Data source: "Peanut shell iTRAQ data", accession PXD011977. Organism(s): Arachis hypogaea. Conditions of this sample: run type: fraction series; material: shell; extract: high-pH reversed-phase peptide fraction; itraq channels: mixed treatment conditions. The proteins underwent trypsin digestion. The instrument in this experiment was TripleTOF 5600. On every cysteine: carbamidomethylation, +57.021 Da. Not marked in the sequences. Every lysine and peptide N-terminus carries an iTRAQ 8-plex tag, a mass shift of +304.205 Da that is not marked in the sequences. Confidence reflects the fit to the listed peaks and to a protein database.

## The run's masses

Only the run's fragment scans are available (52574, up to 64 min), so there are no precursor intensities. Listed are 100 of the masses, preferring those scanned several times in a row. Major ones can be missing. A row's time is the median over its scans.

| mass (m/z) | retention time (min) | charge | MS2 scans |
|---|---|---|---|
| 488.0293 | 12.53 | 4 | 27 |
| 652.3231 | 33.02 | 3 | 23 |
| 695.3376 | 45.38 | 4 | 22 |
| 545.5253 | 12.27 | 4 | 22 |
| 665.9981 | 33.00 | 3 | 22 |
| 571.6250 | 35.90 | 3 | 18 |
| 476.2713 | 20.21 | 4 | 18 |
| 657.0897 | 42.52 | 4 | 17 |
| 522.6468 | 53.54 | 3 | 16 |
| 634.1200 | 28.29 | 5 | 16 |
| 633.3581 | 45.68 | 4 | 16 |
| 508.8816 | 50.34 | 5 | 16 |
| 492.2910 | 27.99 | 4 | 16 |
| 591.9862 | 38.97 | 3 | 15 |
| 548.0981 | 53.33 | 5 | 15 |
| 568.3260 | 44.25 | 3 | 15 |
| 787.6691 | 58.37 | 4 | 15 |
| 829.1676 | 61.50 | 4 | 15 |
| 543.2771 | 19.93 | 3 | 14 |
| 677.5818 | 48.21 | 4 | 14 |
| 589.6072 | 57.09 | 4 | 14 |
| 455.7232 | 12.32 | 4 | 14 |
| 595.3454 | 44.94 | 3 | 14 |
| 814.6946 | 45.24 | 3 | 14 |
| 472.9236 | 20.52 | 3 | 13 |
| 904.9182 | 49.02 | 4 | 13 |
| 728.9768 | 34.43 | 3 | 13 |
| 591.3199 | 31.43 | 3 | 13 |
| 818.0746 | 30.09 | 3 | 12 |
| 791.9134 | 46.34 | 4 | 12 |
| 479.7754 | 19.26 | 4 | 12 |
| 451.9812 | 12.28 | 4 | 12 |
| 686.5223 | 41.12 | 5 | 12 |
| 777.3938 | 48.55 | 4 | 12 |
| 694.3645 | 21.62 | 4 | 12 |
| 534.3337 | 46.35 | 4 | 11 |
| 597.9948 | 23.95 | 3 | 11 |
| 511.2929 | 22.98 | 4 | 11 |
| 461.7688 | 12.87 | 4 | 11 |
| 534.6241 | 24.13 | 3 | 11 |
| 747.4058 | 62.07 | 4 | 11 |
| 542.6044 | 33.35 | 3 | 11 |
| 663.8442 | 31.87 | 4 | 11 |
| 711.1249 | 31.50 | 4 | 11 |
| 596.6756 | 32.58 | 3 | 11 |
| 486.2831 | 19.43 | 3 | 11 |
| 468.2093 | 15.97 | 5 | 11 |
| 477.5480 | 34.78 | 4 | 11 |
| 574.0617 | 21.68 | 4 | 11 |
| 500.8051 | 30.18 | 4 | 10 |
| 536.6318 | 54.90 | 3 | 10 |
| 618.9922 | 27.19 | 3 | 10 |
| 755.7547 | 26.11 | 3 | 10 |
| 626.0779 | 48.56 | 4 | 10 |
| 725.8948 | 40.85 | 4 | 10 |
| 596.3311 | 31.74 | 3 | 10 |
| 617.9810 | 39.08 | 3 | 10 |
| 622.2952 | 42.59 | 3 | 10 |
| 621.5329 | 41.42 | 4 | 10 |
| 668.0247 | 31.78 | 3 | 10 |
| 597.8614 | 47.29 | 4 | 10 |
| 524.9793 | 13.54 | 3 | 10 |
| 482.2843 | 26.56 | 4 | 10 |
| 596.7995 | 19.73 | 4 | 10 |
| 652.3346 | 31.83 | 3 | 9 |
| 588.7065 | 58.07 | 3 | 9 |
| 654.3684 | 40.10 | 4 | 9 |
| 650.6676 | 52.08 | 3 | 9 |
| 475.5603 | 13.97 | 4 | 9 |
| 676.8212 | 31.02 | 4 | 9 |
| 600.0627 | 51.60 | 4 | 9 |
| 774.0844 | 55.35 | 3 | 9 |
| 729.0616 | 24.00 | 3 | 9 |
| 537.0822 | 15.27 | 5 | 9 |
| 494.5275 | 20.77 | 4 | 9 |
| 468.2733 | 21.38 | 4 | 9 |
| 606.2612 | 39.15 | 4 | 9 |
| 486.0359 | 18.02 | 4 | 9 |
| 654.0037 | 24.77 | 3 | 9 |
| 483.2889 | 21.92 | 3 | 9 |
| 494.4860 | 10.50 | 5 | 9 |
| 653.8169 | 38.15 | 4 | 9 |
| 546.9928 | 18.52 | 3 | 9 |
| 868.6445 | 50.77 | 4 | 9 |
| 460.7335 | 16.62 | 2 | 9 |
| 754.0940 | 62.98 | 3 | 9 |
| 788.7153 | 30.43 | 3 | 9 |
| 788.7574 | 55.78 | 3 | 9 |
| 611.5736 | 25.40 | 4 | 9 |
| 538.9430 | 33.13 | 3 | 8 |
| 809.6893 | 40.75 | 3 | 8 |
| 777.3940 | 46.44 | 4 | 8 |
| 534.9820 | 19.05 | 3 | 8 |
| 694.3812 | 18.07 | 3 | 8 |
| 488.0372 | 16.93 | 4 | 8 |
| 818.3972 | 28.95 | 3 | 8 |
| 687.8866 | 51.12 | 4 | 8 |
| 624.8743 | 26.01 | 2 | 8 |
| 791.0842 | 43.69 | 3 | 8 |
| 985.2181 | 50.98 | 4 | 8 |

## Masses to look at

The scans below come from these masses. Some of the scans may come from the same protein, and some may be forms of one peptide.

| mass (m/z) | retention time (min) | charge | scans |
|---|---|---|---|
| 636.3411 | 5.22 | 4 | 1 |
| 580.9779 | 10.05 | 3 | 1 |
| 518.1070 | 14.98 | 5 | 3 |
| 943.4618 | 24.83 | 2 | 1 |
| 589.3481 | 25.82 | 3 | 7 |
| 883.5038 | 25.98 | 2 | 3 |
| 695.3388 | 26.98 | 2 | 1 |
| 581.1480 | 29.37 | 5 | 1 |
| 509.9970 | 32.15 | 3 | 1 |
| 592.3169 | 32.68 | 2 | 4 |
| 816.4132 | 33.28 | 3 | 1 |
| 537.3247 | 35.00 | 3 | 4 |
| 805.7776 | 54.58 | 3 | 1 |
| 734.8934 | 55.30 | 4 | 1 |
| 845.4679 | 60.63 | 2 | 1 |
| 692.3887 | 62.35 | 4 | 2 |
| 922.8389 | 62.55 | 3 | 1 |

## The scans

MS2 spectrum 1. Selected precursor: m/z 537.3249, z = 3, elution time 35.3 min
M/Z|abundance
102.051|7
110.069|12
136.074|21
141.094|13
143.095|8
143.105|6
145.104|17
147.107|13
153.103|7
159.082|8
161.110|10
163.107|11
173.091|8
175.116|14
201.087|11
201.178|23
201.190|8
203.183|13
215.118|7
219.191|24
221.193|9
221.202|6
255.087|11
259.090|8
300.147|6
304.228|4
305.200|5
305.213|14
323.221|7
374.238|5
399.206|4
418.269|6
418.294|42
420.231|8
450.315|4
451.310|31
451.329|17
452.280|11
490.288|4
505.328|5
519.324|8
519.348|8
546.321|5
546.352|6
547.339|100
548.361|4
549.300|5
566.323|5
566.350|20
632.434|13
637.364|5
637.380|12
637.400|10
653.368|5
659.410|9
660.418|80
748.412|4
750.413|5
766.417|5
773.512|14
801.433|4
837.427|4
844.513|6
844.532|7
Annotation: 451.310 -> y1 +K | 566.350 -> y2 +D | 637.380 -> y3 +A | 766.417 -> y4 +E | 418.294 -> b1 +L | 547.339 -> b2 +E | 660.418 -> b3 +L | 773.512 -> b4 +L | 844.532 -> b5 +A | 748.412 -> y4-H2O | 519.348 -> a2 | 632.434 -> a3 | 173.091 -> internal-AE-CO | 201.087 -> internal-AE
Top hit: LELLAEADK
Estimated confidence: 0.99
Could also be: none close
Source protein: Protein CROWDED NUCLEI (Ahy_B01g053193, A0A445ARD3)

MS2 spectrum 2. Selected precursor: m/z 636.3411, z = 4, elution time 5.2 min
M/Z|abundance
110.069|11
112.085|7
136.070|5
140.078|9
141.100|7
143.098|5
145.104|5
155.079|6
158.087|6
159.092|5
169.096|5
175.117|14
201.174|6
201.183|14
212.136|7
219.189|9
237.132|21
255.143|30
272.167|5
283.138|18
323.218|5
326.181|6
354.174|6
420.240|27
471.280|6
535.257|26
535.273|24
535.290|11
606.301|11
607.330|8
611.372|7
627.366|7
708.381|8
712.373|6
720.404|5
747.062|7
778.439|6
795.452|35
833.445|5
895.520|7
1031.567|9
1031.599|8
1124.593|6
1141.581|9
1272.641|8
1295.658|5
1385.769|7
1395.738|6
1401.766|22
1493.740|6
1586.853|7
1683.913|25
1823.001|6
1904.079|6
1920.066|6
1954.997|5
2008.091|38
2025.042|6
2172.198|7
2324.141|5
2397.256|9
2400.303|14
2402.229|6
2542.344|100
Annotation: 175.117 -> y1 +R | 272.167 -> y2 +P | 627.366 -> y7 | 795.452 -> y9 +PA | 1401.766 -> y15 | 1586.853 -> y17 +GQ | 1683.913 -> y18 +P | 2008.091 -> y21 +APR | 708.381 -> y22+++ +D | 420.240 -> b1 +D | 535.273 -> b2 +D | 606.301 -> b3 +A | 1141.581 -> b8 | 1295.658 -> b10 +PG | 712.373 -> b11++ +Q | 255.143 -> y2-NH3 | 326.181 -> y3-NH3 | 1031.567 -> y11-NH3 | 1823.001 -> y19-NH3 | 1920.066 -> y20-NH3 | 1954.997 -> b17-H2O | 2542.344 -> precursor | 169.096 -> internal-AP | 607.330 -> internal-PGQAPR
Top hit: DDAPRPGQPGQAPRPAGVGAAPR
Estimated confidence: 0.99
Could also be: none close
Source protein: 40S ribosomal protein S26 (Ahy_B10g104163, A0A444X4V4)

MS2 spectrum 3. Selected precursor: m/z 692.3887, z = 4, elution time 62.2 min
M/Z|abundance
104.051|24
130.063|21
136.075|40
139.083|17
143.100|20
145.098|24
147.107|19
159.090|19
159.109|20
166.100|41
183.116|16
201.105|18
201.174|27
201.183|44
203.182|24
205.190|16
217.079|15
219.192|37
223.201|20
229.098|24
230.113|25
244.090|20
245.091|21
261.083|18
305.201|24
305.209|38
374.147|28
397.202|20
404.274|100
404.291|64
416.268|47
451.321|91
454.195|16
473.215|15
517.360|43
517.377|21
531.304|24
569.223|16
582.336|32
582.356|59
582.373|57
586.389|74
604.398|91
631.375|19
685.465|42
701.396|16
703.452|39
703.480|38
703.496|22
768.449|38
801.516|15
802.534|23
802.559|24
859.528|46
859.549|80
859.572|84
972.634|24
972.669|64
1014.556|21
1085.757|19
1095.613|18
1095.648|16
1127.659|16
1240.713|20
Annotation: 451.321 -> y1 +K | 582.356 -> y2 +M | 768.449 -> y4 +SV | 1095.613 -> y7 +PMV | 404.274 -> b1 +V | 517.360 -> b2 +L | 604.398 -> b3 +S | 703.452 -> b4 +V | 802.534 -> b5 +V | 859.549 -> b6 +G | 972.634 -> b7 +L | 586.389 -> b3-H2O | 685.465 -> b4-H2O | 104.051 -> imm. M | 305.209 -> tag ion
Top hit: VLSVVGLLQDEVDPMVSVMK
Estimated confidence: 0.99
Could also be: none close
Source protein: AAA+ ATPase domain-containing protein (Ahy_A06g027839, A0A445CPZ1)

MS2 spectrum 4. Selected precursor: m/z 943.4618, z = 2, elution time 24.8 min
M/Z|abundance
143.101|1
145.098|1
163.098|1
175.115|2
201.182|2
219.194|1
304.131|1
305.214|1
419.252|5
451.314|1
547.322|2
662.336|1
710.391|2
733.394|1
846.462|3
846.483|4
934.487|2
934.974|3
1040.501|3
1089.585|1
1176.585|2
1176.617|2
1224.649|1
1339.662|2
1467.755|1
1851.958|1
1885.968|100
Annotation: 662.336 -> y6 | 733.394 -> y7 +A | 846.462 -> y8 +L | 1176.585 -> y11 +SQD | 1339.662 -> y12 +Y | 419.252 -> b1 +N | 547.322 -> b2 +Q | 710.391 -> b3 +Y | 1040.501 -> b6 +SQD | 934.487 -> precursor-H2O++ | 934.974 -> precursor-NH3++ | 1885.968 -> precursor | 305.214 -> tag ion
Top hit: NQYSQDLASLASER
Estimated confidence: 0.90
Could also be: none close
Source protein: Protein CROWDED NUCLEI (Ahy_B01g053193, A0A445ARD3)

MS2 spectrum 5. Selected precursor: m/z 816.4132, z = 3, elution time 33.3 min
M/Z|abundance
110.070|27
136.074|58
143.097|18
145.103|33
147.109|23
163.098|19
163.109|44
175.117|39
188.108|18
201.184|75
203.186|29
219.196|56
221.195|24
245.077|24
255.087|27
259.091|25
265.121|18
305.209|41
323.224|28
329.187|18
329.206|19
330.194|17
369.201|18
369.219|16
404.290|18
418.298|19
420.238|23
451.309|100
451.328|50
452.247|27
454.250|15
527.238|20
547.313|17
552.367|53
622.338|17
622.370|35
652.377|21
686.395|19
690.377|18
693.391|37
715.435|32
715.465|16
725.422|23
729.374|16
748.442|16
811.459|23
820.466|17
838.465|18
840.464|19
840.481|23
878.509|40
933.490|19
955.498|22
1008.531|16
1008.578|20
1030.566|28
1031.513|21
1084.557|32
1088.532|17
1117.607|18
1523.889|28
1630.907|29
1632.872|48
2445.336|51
Annotation: 451.328 -> y1 +K | 552.367 -> y2 +T | 715.435 -> y3 +Y | 878.509 -> y4 +Y | 452.247 -> b1 +M[+15.9949] | 693.391 -> b4 +GLA | 840.464 -> b5 +F | 955.498 -> b6 +D | 136.074 -> imm. Y
Top hit: M[+15.9949]GLAFDEQDLEYYTK
Estimated confidence: 0.99
Could also be: none close
Source protein: phosphoribosylformylglycinamidine synthase (Ahy_A08g040231, A0A445BYL8)

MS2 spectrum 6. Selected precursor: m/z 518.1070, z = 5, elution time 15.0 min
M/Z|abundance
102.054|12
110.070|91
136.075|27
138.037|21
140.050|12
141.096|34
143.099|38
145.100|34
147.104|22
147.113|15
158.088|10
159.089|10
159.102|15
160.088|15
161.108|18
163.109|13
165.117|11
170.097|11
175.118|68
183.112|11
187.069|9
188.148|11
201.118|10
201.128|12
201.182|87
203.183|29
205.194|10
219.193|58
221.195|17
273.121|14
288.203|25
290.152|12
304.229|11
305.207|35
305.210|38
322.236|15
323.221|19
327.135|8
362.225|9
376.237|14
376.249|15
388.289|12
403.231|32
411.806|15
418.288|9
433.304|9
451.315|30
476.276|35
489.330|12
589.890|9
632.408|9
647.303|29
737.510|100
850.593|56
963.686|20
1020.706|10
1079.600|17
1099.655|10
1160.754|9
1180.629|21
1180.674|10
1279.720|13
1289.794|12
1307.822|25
Annotation: 175.118 -> y1 +R | 290.152 -> y2 +D | 403.231 -> y3 +I | 647.303 -> y5 +ED | 1079.600 -> y6 +K | 1279.720 -> y8 +VT | 737.510 -> b1 +K | 850.593 -> b2 +L | 963.686 -> b3 +L | 1020.706 -> b4 +G | 589.890 -> b6++ +TG | 1307.822 -> b7 +E | 273.121 -> y2-NH3 | 1160.754 -> b6-H2O | 1289.794 -> b7-H2O | 102.054 -> imm. E
Top hit: KLLGTGEVTKEDIDR
Estimated confidence: 0.99
Could also be: none close
Source protein: 2-oxoglutarate dehydrogenase, mitochondrial (Ahy_A04g017206, A0A445DAD3)

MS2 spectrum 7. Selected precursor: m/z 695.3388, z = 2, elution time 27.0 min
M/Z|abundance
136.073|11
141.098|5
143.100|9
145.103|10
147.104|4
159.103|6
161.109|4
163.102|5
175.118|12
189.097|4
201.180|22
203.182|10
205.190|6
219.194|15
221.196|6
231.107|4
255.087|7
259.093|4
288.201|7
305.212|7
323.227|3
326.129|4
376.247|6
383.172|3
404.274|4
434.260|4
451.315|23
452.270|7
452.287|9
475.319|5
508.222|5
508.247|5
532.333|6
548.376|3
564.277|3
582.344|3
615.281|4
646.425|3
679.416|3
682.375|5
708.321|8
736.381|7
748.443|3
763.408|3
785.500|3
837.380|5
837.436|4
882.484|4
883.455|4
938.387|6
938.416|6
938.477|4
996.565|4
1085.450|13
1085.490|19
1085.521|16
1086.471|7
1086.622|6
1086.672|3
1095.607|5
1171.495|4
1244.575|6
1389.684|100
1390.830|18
Annotation: 175.118 -> y1 +R | 508.247 -> y4 +AMM | 708.321 -> y6 +AE | 837.380 -> y7 +E | 938.416 -> y8 +T | 452.287 -> b1 +F | 682.375 -> b3 +TE | 1389.684 -> precursor | 305.212 -> tag ion
Top hit: FTEAEAMMR
Estimated confidence: 0.90
Could also be: none close
Source protein: Protein CROWDED NUCLEI (Ahy_B01g053193, A0A445ARD3)

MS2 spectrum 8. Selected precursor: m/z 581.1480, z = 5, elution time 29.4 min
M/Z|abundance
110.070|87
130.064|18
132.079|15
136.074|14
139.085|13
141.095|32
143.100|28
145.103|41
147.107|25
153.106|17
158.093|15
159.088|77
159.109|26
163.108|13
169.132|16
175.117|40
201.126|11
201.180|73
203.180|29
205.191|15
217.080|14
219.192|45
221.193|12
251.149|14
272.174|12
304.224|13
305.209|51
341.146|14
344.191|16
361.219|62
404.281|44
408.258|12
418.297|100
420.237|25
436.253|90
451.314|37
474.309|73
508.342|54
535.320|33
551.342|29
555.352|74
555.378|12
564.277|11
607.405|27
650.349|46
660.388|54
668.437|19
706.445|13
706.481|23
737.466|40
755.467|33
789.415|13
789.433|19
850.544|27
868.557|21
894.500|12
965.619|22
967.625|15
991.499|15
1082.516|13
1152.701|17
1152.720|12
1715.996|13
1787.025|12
Annotation: 451.314 -> y1 +K | 508.342 -> y2 +G | 607.405 -> y3 +V | 706.481 -> y4 +V | 418.297 -> b1 +I | 555.352 -> b2 +H | 668.437 -> b3 +L | 755.467 -> b4 +S | 868.557 -> b5 +L | 967.625 -> b6 +V | 1152.701 -> b8 +AN | 1715.996 -> b13 | 1787.025 -> b14 +A | 737.466 -> b4-H2O | 850.544 -> b5-H2O | 660.388 -> b10-NH3++ | 564.277 -> internal-PSHLE | 110.070 -> imm. H
Top hit: IHLSLVANPSHLEAVNPVVVGK
Estimated confidence: 0.95
Could also be: none close
Source protein: 2-oxoglutarate dehydrogenase, mitochondrial (Ahy_A04g017206, A0A445DAD3)

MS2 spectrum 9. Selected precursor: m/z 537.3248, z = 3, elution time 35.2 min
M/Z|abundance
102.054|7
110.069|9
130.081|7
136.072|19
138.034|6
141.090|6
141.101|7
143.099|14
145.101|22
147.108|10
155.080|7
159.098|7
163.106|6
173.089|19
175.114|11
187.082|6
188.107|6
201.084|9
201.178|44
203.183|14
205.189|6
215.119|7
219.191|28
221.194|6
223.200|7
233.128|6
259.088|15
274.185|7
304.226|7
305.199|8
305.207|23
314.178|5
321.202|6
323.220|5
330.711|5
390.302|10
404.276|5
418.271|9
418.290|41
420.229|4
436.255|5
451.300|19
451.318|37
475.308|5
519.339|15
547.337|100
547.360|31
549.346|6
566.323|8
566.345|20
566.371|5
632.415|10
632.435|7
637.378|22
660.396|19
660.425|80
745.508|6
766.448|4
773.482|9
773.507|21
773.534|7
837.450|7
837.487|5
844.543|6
The same precursor as scan 1 and at about the same time. The peaks in common include scan 1's b1, b2, b3, b4, b5, y1, y2 and y3.
Annotation: 451.318 -> y1 +K | 566.345 -> y2 +D | 637.378 -> y3 +A | 837.450 -> y5 +AE | 418.290 -> b1 +L | 547.337 -> b2 +E | 660.425 -> b3 +L | 773.507 -> b4 +L | 844.543 -> b5 +A | 390.302 -> a1 | 519.339 -> a2 | 632.435 -> a3 | 745.508 -> a4 | 102.054 -> imm. E
Top hit: LELLAEADK
Estimated confidence: 0.99
Could also be: none close
Source protein: Protein CROWDED NUCLEI (Ahy_B01g053193, A0A445ARD3)

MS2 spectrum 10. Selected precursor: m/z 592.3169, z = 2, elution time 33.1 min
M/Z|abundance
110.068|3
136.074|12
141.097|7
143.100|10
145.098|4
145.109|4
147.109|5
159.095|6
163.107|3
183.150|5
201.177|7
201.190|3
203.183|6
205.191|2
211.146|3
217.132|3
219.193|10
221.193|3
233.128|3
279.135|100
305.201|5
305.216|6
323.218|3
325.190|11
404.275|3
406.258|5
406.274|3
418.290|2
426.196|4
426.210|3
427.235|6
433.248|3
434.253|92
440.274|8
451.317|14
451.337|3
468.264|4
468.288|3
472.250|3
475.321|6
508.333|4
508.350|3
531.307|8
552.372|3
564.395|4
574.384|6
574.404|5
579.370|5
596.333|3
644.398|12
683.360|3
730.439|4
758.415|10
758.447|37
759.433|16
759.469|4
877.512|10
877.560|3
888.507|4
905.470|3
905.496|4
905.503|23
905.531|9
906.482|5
Annotation: 279.135 -> y2 +PY | 426.196 -> y3 +F | 434.253 -> b1 +E | 531.307 -> b2 +P | 644.398 -> b3 +L | 758.447 -> b4 +N | 905.503 -> b5 +F | 406.258 -> a1 | 730.439 -> a4 | 877.512 -> a5 | 136.074 -> imm. Y
Top hit: EPLNFPY
Estimated confidence: 0.95
Could also be: none close
Source protein: 2-oxoglutarate dehydrogenase, mitochondrial (Ahy_A04g017206, A0A445DAD3)

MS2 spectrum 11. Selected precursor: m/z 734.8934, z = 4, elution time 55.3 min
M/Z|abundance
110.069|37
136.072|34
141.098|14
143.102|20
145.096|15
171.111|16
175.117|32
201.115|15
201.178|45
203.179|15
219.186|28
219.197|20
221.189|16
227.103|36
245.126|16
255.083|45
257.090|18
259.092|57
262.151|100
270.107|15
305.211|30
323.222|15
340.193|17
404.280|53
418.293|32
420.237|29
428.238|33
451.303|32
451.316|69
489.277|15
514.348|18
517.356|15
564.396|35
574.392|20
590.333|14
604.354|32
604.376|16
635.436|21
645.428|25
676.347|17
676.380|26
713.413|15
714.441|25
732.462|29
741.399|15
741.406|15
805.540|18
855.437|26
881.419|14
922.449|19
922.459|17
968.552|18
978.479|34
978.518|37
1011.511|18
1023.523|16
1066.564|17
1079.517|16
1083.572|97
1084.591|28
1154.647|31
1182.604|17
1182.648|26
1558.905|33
Annotation: 451.316 -> y1 +K | 564.396 -> y2 +L | 635.436 -> y3 +A | 805.540 -> y5 +AV | 404.280 -> b1 +V | 517.356 -> b2 +L | 574.392 -> b3 +G | 645.428 -> b4 +A | 732.462 -> b5 +S | 1023.523 -> b7 +MC | 451.303 -> y6-NH3++ | 714.441 -> b5-H2O | 270.107 -> internal-GPD | 305.211 -> tag ion
Top hit: VLGASMCGPDAPEIMQGIAVALK
Estimated confidence: 0.90
Could also be: none close
Source protein: Glutathione reductase (Ahy_A05g021745, A0A445CYF4)

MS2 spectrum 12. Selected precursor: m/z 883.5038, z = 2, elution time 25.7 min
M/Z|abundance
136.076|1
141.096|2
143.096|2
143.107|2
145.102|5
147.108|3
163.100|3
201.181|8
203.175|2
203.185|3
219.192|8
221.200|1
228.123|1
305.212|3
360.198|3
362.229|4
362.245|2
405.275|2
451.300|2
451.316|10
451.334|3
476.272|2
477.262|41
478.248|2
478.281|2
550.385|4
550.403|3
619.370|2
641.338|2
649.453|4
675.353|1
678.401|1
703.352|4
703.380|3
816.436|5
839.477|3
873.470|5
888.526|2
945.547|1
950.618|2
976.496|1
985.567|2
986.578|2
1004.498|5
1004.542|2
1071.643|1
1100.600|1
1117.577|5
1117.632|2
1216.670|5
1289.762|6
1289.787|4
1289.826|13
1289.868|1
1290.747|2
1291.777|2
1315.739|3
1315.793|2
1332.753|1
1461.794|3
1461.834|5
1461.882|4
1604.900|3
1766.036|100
Annotation: 451.316 -> y1 +K | 550.385 -> y2 +V | 649.453 -> y3 +V | 950.618 -> y6 +GML | 1289.787 -> y9 +PEI | 362.229 -> b1 +G | 477.262 -> b2 +D | 703.352 -> b4 +PE | 816.436 -> b5 +I | 873.470 -> b6 +G | 1004.498 -> b7 +M | 1117.577 -> b8 +L | 1216.670 -> b9 +V | 1315.739 -> b10 +V | 1766.036 -> precursor | 305.212 -> tag ion
Top hit: GDPEIGMLVVK
Estimated confidence: 0.99
Could also be: none close
Source protein: phosphoribosylformylglycinamidine synthase (Ahy_A08g040231, A0A445BYL8)

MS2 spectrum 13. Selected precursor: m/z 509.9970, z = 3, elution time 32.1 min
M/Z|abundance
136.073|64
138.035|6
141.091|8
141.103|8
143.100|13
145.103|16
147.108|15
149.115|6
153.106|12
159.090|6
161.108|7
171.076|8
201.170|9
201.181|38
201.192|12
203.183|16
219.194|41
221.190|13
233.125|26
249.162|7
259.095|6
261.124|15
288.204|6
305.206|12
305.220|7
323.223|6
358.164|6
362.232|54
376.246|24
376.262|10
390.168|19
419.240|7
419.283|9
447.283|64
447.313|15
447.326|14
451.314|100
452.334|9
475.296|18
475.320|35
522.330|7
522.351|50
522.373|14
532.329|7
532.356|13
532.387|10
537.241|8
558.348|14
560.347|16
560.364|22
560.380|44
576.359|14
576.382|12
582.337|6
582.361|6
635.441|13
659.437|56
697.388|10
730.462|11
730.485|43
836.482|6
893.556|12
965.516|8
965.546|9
Annotation: 451.314 -> y1 +K | 522.351 -> y2 +A | 635.441 -> y3 +I | 376.246 -> b1 +A | 447.283 -> b2 +A | 560.364 -> b3 +L | 659.437 -> b4 +V | 730.485 -> b5 +A | 419.283 -> a2 | 136.073 -> imm. Y
Top hit: AALVAYIAK
Estimated confidence: 0.99
Could also be: none close
Source protein: Protein CROWDED NUCLEI (Ahy_B01g053193, A0A445ARD3)

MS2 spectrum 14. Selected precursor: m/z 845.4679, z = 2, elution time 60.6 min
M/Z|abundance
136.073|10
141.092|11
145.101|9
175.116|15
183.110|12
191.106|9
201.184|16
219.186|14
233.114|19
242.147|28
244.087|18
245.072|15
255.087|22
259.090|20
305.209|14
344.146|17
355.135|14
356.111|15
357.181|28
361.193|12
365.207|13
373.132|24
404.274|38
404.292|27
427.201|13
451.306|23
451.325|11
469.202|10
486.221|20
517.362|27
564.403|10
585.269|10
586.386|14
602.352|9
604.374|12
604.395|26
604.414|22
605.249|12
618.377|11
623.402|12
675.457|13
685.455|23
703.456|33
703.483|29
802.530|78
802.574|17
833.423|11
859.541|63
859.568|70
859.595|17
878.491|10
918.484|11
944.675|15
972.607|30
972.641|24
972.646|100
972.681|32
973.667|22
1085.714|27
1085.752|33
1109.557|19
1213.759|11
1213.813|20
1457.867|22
Against scan 3, the neutral mass is about 1076.60 Da lighter. Recurring here: that scan's b1, b2, b3, b4, b5, b6 and b7.
Annotation: 233.114 -> y2 +VD | 605.249 -> y5 +QDE | 404.274 -> b1 +V | 517.362 -> b2 +L | 604.395 -> b3 +S | 703.456 -> b4 +V | 802.530 -> b5 +V | 859.568 -> b6 +G | 972.641 -> b7 +L | 1085.714 -> b8 +L | 1213.759 -> b9 +Q | 1457.867 -> b11 +DE | 344.146 -> y3-H2O | 586.386 -> b3-H2O | 685.455 -> b4-H2O | 373.132 -> internal-QDE | 486.221 -> internal-LQDE | 305.209 -> tag ion
Top hit: VLSVVGLLQDEVD
Estimated confidence: 0.99
Could also be: none close
Source protein: AAA+ ATPase domain-containing protein (Ahy_A06g027839, A0A445CPZ1)

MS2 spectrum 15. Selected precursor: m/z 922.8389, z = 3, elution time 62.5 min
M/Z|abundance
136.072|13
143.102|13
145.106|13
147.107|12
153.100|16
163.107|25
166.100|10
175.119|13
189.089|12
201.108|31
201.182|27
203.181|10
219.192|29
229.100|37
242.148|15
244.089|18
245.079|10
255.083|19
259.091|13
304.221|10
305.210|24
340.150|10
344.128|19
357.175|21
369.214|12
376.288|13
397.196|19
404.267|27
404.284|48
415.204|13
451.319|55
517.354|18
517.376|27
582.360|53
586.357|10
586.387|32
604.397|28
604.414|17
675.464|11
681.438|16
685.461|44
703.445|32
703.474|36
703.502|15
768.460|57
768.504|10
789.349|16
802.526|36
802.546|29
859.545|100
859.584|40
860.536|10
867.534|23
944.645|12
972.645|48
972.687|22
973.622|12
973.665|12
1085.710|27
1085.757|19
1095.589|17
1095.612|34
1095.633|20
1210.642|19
The same neutral mass as scan 3, at another charge and at about the same time. Recurring here: scan 3's b3, b5, b6, b7, y1, y2, y4 and y7.
Annotation: 451.319 -> y1 +K | 582.360 -> y2 +M | 681.438 -> y3 +V | 768.460 -> y4 +S | 867.534 -> y5 +V | 1095.612 -> y7 +PM | 1210.642 -> y8 +D | 404.284 -> b1 +V | 604.397 -> b3 +LS | 703.474 -> b4 +V | 802.526 -> b5 +V | 859.545 -> b6 +G | 972.645 -> b7 +L | 1085.710 -> b8 +L | 586.387 -> b3-H2O | 685.461 -> b4-H2O | 376.288 -> a1 | 944.645 -> a7 | 201.108 -> internal-PM-CO | 229.100 -> internal-PM | 242.148 -> internal-LQ | 245.079 -> internal-DE | 344.128 -> internal-DPM | 357.175 -> internal-LQD | 415.204 -> internal-PMVS | 305.210 -> tag ion
Top hit: VLSVVGLLQDEVDPMVSVMK
Estimated confidence: 0.99
Could also be: none close
Source protein: AAA+ ATPase domain-containing protein (Ahy_A06g027839, A0A445CPZ1)

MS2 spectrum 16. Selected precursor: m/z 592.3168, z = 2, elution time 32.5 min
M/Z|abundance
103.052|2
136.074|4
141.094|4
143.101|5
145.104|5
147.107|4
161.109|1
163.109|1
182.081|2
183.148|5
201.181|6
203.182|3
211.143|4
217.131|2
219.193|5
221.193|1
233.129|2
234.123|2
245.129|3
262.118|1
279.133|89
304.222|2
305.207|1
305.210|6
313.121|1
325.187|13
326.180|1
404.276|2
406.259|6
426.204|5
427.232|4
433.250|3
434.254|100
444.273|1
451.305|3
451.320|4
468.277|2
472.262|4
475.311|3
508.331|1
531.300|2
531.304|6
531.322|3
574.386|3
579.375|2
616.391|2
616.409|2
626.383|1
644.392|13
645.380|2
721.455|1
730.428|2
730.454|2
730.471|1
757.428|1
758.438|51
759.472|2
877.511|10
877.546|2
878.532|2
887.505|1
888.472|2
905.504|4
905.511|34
The same precursor as scan 10. Shared peaks include scan 10's b1, b2, b3, b4, b5, y2 and y3.
Annotation: 182.081 -> y1 +Y | 279.133 -> y2 +P | 426.204 -> y3 +F | 434.254 -> b1 +E | 531.304 -> b2 +P | 644.392 -> b3 +L | 758.438 -> b4 +N | 905.504 -> b5 +F | 626.383 -> b3-H2O | 887.505 -> b5-H2O | 888.472 -> b5-NH3 | 406.259 -> a1 | 616.391 -> a3 | 877.511 -> a5 | 183.148 -> internal-PL-CO | 211.143 -> internal-PL | 234.123 -> internal-NF-CO | 245.129 -> internal-FP | 262.118 -> internal-NF | 325.187 -> internal-PLN | 136.074 -> imm. Y
Top hit: EPLNFPY
Estimated confidence: 0.99
Could also be: none close
Source protein: 2-oxoglutarate dehydrogenase, mitochondrial (Ahy_A04g017206, A0A445DAD3)

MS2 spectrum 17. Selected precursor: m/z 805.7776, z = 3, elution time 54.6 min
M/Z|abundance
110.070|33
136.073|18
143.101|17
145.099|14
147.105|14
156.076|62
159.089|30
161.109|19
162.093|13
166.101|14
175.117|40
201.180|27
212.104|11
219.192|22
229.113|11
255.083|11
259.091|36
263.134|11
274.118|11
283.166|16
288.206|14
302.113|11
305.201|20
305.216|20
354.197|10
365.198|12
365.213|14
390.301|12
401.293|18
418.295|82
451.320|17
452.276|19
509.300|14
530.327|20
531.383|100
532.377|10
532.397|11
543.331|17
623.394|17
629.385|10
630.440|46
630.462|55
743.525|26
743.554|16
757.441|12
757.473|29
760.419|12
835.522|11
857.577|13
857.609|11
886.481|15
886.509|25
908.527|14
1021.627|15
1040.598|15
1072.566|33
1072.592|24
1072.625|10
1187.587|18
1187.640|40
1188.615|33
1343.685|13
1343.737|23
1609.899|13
Annotation: 175.117 -> y1 +R | 288.206 -> y2 +L | 401.293 -> y3 +L | 530.327 -> y4 +E | 886.509 -> y7 +EQV | 1072.566 -> y8 +W | 1187.587 -> y9 +D | 1343.685 -> y11 +GV | 418.295 -> b1 +I | 531.383 -> b2 +L | 630.440 -> b3 +V | 743.525 -> b4 +L | 857.577 -> b5 +N | 390.301 -> a1 | 159.089 -> imm. W
Top hit: ILVLNNTGVDWEQVELLR
Estimated confidence: 0.99
Could also be: none close
Source protein: CAP-Gly domain-containing protein (Ahy_A04g020902, A0A445DIV9)

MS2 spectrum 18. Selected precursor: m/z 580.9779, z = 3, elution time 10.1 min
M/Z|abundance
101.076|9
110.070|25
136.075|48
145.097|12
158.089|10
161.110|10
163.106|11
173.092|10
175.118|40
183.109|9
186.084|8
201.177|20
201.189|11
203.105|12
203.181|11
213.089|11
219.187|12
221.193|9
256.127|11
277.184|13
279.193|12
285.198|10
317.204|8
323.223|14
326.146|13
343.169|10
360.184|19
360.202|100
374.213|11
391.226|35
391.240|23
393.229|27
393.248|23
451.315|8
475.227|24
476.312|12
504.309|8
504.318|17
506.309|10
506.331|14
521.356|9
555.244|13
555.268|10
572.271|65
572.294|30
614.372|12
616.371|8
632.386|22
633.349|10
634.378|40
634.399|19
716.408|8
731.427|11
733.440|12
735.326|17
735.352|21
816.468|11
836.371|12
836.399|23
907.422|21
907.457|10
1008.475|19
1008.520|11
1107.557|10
Annotation: nothing assigned
Top hit: no reliable match

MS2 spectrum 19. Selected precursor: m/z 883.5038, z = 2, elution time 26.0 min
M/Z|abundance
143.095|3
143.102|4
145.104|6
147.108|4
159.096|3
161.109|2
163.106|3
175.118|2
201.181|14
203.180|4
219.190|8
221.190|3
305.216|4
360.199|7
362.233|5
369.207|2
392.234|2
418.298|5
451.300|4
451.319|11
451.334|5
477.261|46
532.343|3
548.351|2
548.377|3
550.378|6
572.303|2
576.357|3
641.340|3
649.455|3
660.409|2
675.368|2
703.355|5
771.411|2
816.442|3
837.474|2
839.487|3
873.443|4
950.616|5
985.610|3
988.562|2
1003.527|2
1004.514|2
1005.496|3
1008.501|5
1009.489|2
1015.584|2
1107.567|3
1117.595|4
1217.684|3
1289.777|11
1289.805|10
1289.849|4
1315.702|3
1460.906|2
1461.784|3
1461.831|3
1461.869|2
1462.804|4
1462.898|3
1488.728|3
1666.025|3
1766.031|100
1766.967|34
The same precursor as scan 12 and at about the same time. Shared peaks include that scan's b4, b5, b7, b8, y1, y2, y3 and y9.
Annotation: 451.319 -> y1 +K | 550.378 -> y2 +V | 649.455 -> y3 +V | 532.343 -> y7++ | 1289.777 -> y9 +PE | 362.233 -> b1 +G | 477.261 -> b2 +D | 703.355 -> b4 +PE | 816.442 -> b5 +I | 1004.514 -> b7 +GM | 1117.595 -> b8 +L | 1766.031 -> precursor
Top hit: GDPEIGMLVVK
Estimated confidence: 0.99
Could also be: none close
Source protein: phosphoribosylformylglycinamidine synthase (Ahy_A08g040231, A0A445BYL8)

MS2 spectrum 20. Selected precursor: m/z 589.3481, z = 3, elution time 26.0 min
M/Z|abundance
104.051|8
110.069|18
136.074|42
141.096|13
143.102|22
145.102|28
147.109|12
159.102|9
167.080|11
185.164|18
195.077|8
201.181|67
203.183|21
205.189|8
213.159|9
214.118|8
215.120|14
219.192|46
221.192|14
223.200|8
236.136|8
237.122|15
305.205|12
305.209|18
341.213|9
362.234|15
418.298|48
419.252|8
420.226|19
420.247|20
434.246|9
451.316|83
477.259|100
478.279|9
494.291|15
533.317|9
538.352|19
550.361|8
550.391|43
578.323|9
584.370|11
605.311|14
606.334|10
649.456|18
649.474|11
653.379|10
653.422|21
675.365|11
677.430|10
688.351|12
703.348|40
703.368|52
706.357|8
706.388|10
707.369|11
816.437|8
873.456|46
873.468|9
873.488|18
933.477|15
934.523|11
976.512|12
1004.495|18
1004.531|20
Same neutral mass as scan 12, at another charge and at about the same time. The peaks in common include that scan's b2, b4, b5, b6, b7, y1, y2 and y3.
Annotation: 451.316 -> y1 +K | 550.391 -> y2 +V | 649.456 -> y3 +V | 362.234 -> b1 +G | 477.259 -> b2 +D | 703.348 -> b4 +PE | 816.437 -> b5 +I | 873.456 -> b6 +G | 1004.495 -> b7 +M | 104.051 -> imm. M | 305.209 -> tag ion
Top hit: GDPEIGMLVVK
Estimated confidence: 0.99
Could also be: none close
Source protein: phosphoribosylformylglycinamidine synthase (Ahy_A08g040231, A0A445BYL8)

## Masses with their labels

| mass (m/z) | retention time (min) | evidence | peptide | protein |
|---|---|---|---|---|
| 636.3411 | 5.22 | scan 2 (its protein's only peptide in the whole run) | DDAPRPGQPGQAPRPAGVGAAPR | 40S ribosomal protein S26 (A0A444X4V4) (rests on one peptide) |
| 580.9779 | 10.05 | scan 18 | no label | - |
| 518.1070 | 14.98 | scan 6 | KLLGTGEVTKEDIDR | 2-oxoglutarate dehydrogenase, mitochondrial (A0A445DAD3) |
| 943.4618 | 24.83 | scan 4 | NQYSQDLASLASER | Protein CROWDED NUCLEI (A0A445ARD3) |
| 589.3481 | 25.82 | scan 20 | GDPEIGMLVVK | phosphoribosylformylglycinamidine synthase (A0A445BYL8) |
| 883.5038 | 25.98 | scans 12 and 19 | GDPEIGMLVVK | phosphoribosylformylglycinamidine synthase (A0A445BYL8) |
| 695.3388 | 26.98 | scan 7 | FTEAEAMMR | Protein CROWDED NUCLEI (A0A445ARD3) |
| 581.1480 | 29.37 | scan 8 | IHLSLVANPSHLEAVNPVVVGK | 2-oxoglutarate dehydrogenase, mitochondrial (A0A445DAD3) |
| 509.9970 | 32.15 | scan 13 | AALVAYIAK | Protein CROWDED NUCLEI (A0A445ARD3) |
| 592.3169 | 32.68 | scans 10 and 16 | EPLNFPY | 2-oxoglutarate dehydrogenase, mitochondrial (A0A445DAD3) |
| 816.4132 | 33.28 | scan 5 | M[+15.9949]GLAFDEQDLEYYTK | phosphoribosylformylglycinamidine synthase (A0A445BYL8) |
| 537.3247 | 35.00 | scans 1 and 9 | LELLAEADK | Protein CROWDED NUCLEI (A0A445ARD3) |
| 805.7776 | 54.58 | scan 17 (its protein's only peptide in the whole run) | ILVLNNTGVDWEQVELLR | CAP-Gly domain-containing protein (A0A445DIV9) (rests on one peptide) |
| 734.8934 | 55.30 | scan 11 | VLGASMCGPDAPEIMQGIAVALK | Glutathione reductase (A0A445CYF4) |
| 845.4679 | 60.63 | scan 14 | VLSVVGLLQDEVD | AAA+ ATPase domain-containing protein (A0A445CPZ1) |
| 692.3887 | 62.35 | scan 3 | VLSVVGLLQDEVDPMVSVMK | AAA+ ATPase domain-containing protein (A0A445CPZ1) |
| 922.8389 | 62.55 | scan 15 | VLSVVGLLQDEVDPMVSVMK | AAA+ ATPase domain-containing protein (A0A445CPZ1) |

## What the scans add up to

- Scans 1, 4, 7, 9 and 13: 4 peptides of Protein CROWDED NUCLEI (Ahy_B01g053193, A0A445ARD3). These scans cover residues 57-65, 176-184, 512-520 and 576-589 of its 1037 residues.
- Scans 3, 14 and 15: 2 peptides of AAA+ ATPase domain-containing protein (Ahy_A06g027839, A0A445CPZ1). These scans cover residues 162-181 of its 446 residues.
- Scans 5, 12, 19 and 20: 2 peptides of phosphoribosylformylglycinamidine synthase (Ahy_A08g040231, A0A445BYL8). These scans cover residues 316-330 and 567-577 of its 1448 residues.
- Scans 6, 8, 10 and 16: 3 peptides of 2-oxoglutarate dehydrogenase, mitochondrial (Ahy_A04g017206, A0A445DAD3). These scans cover residues 364-385, 541-555 and 1045-1051 of its 1051 residues.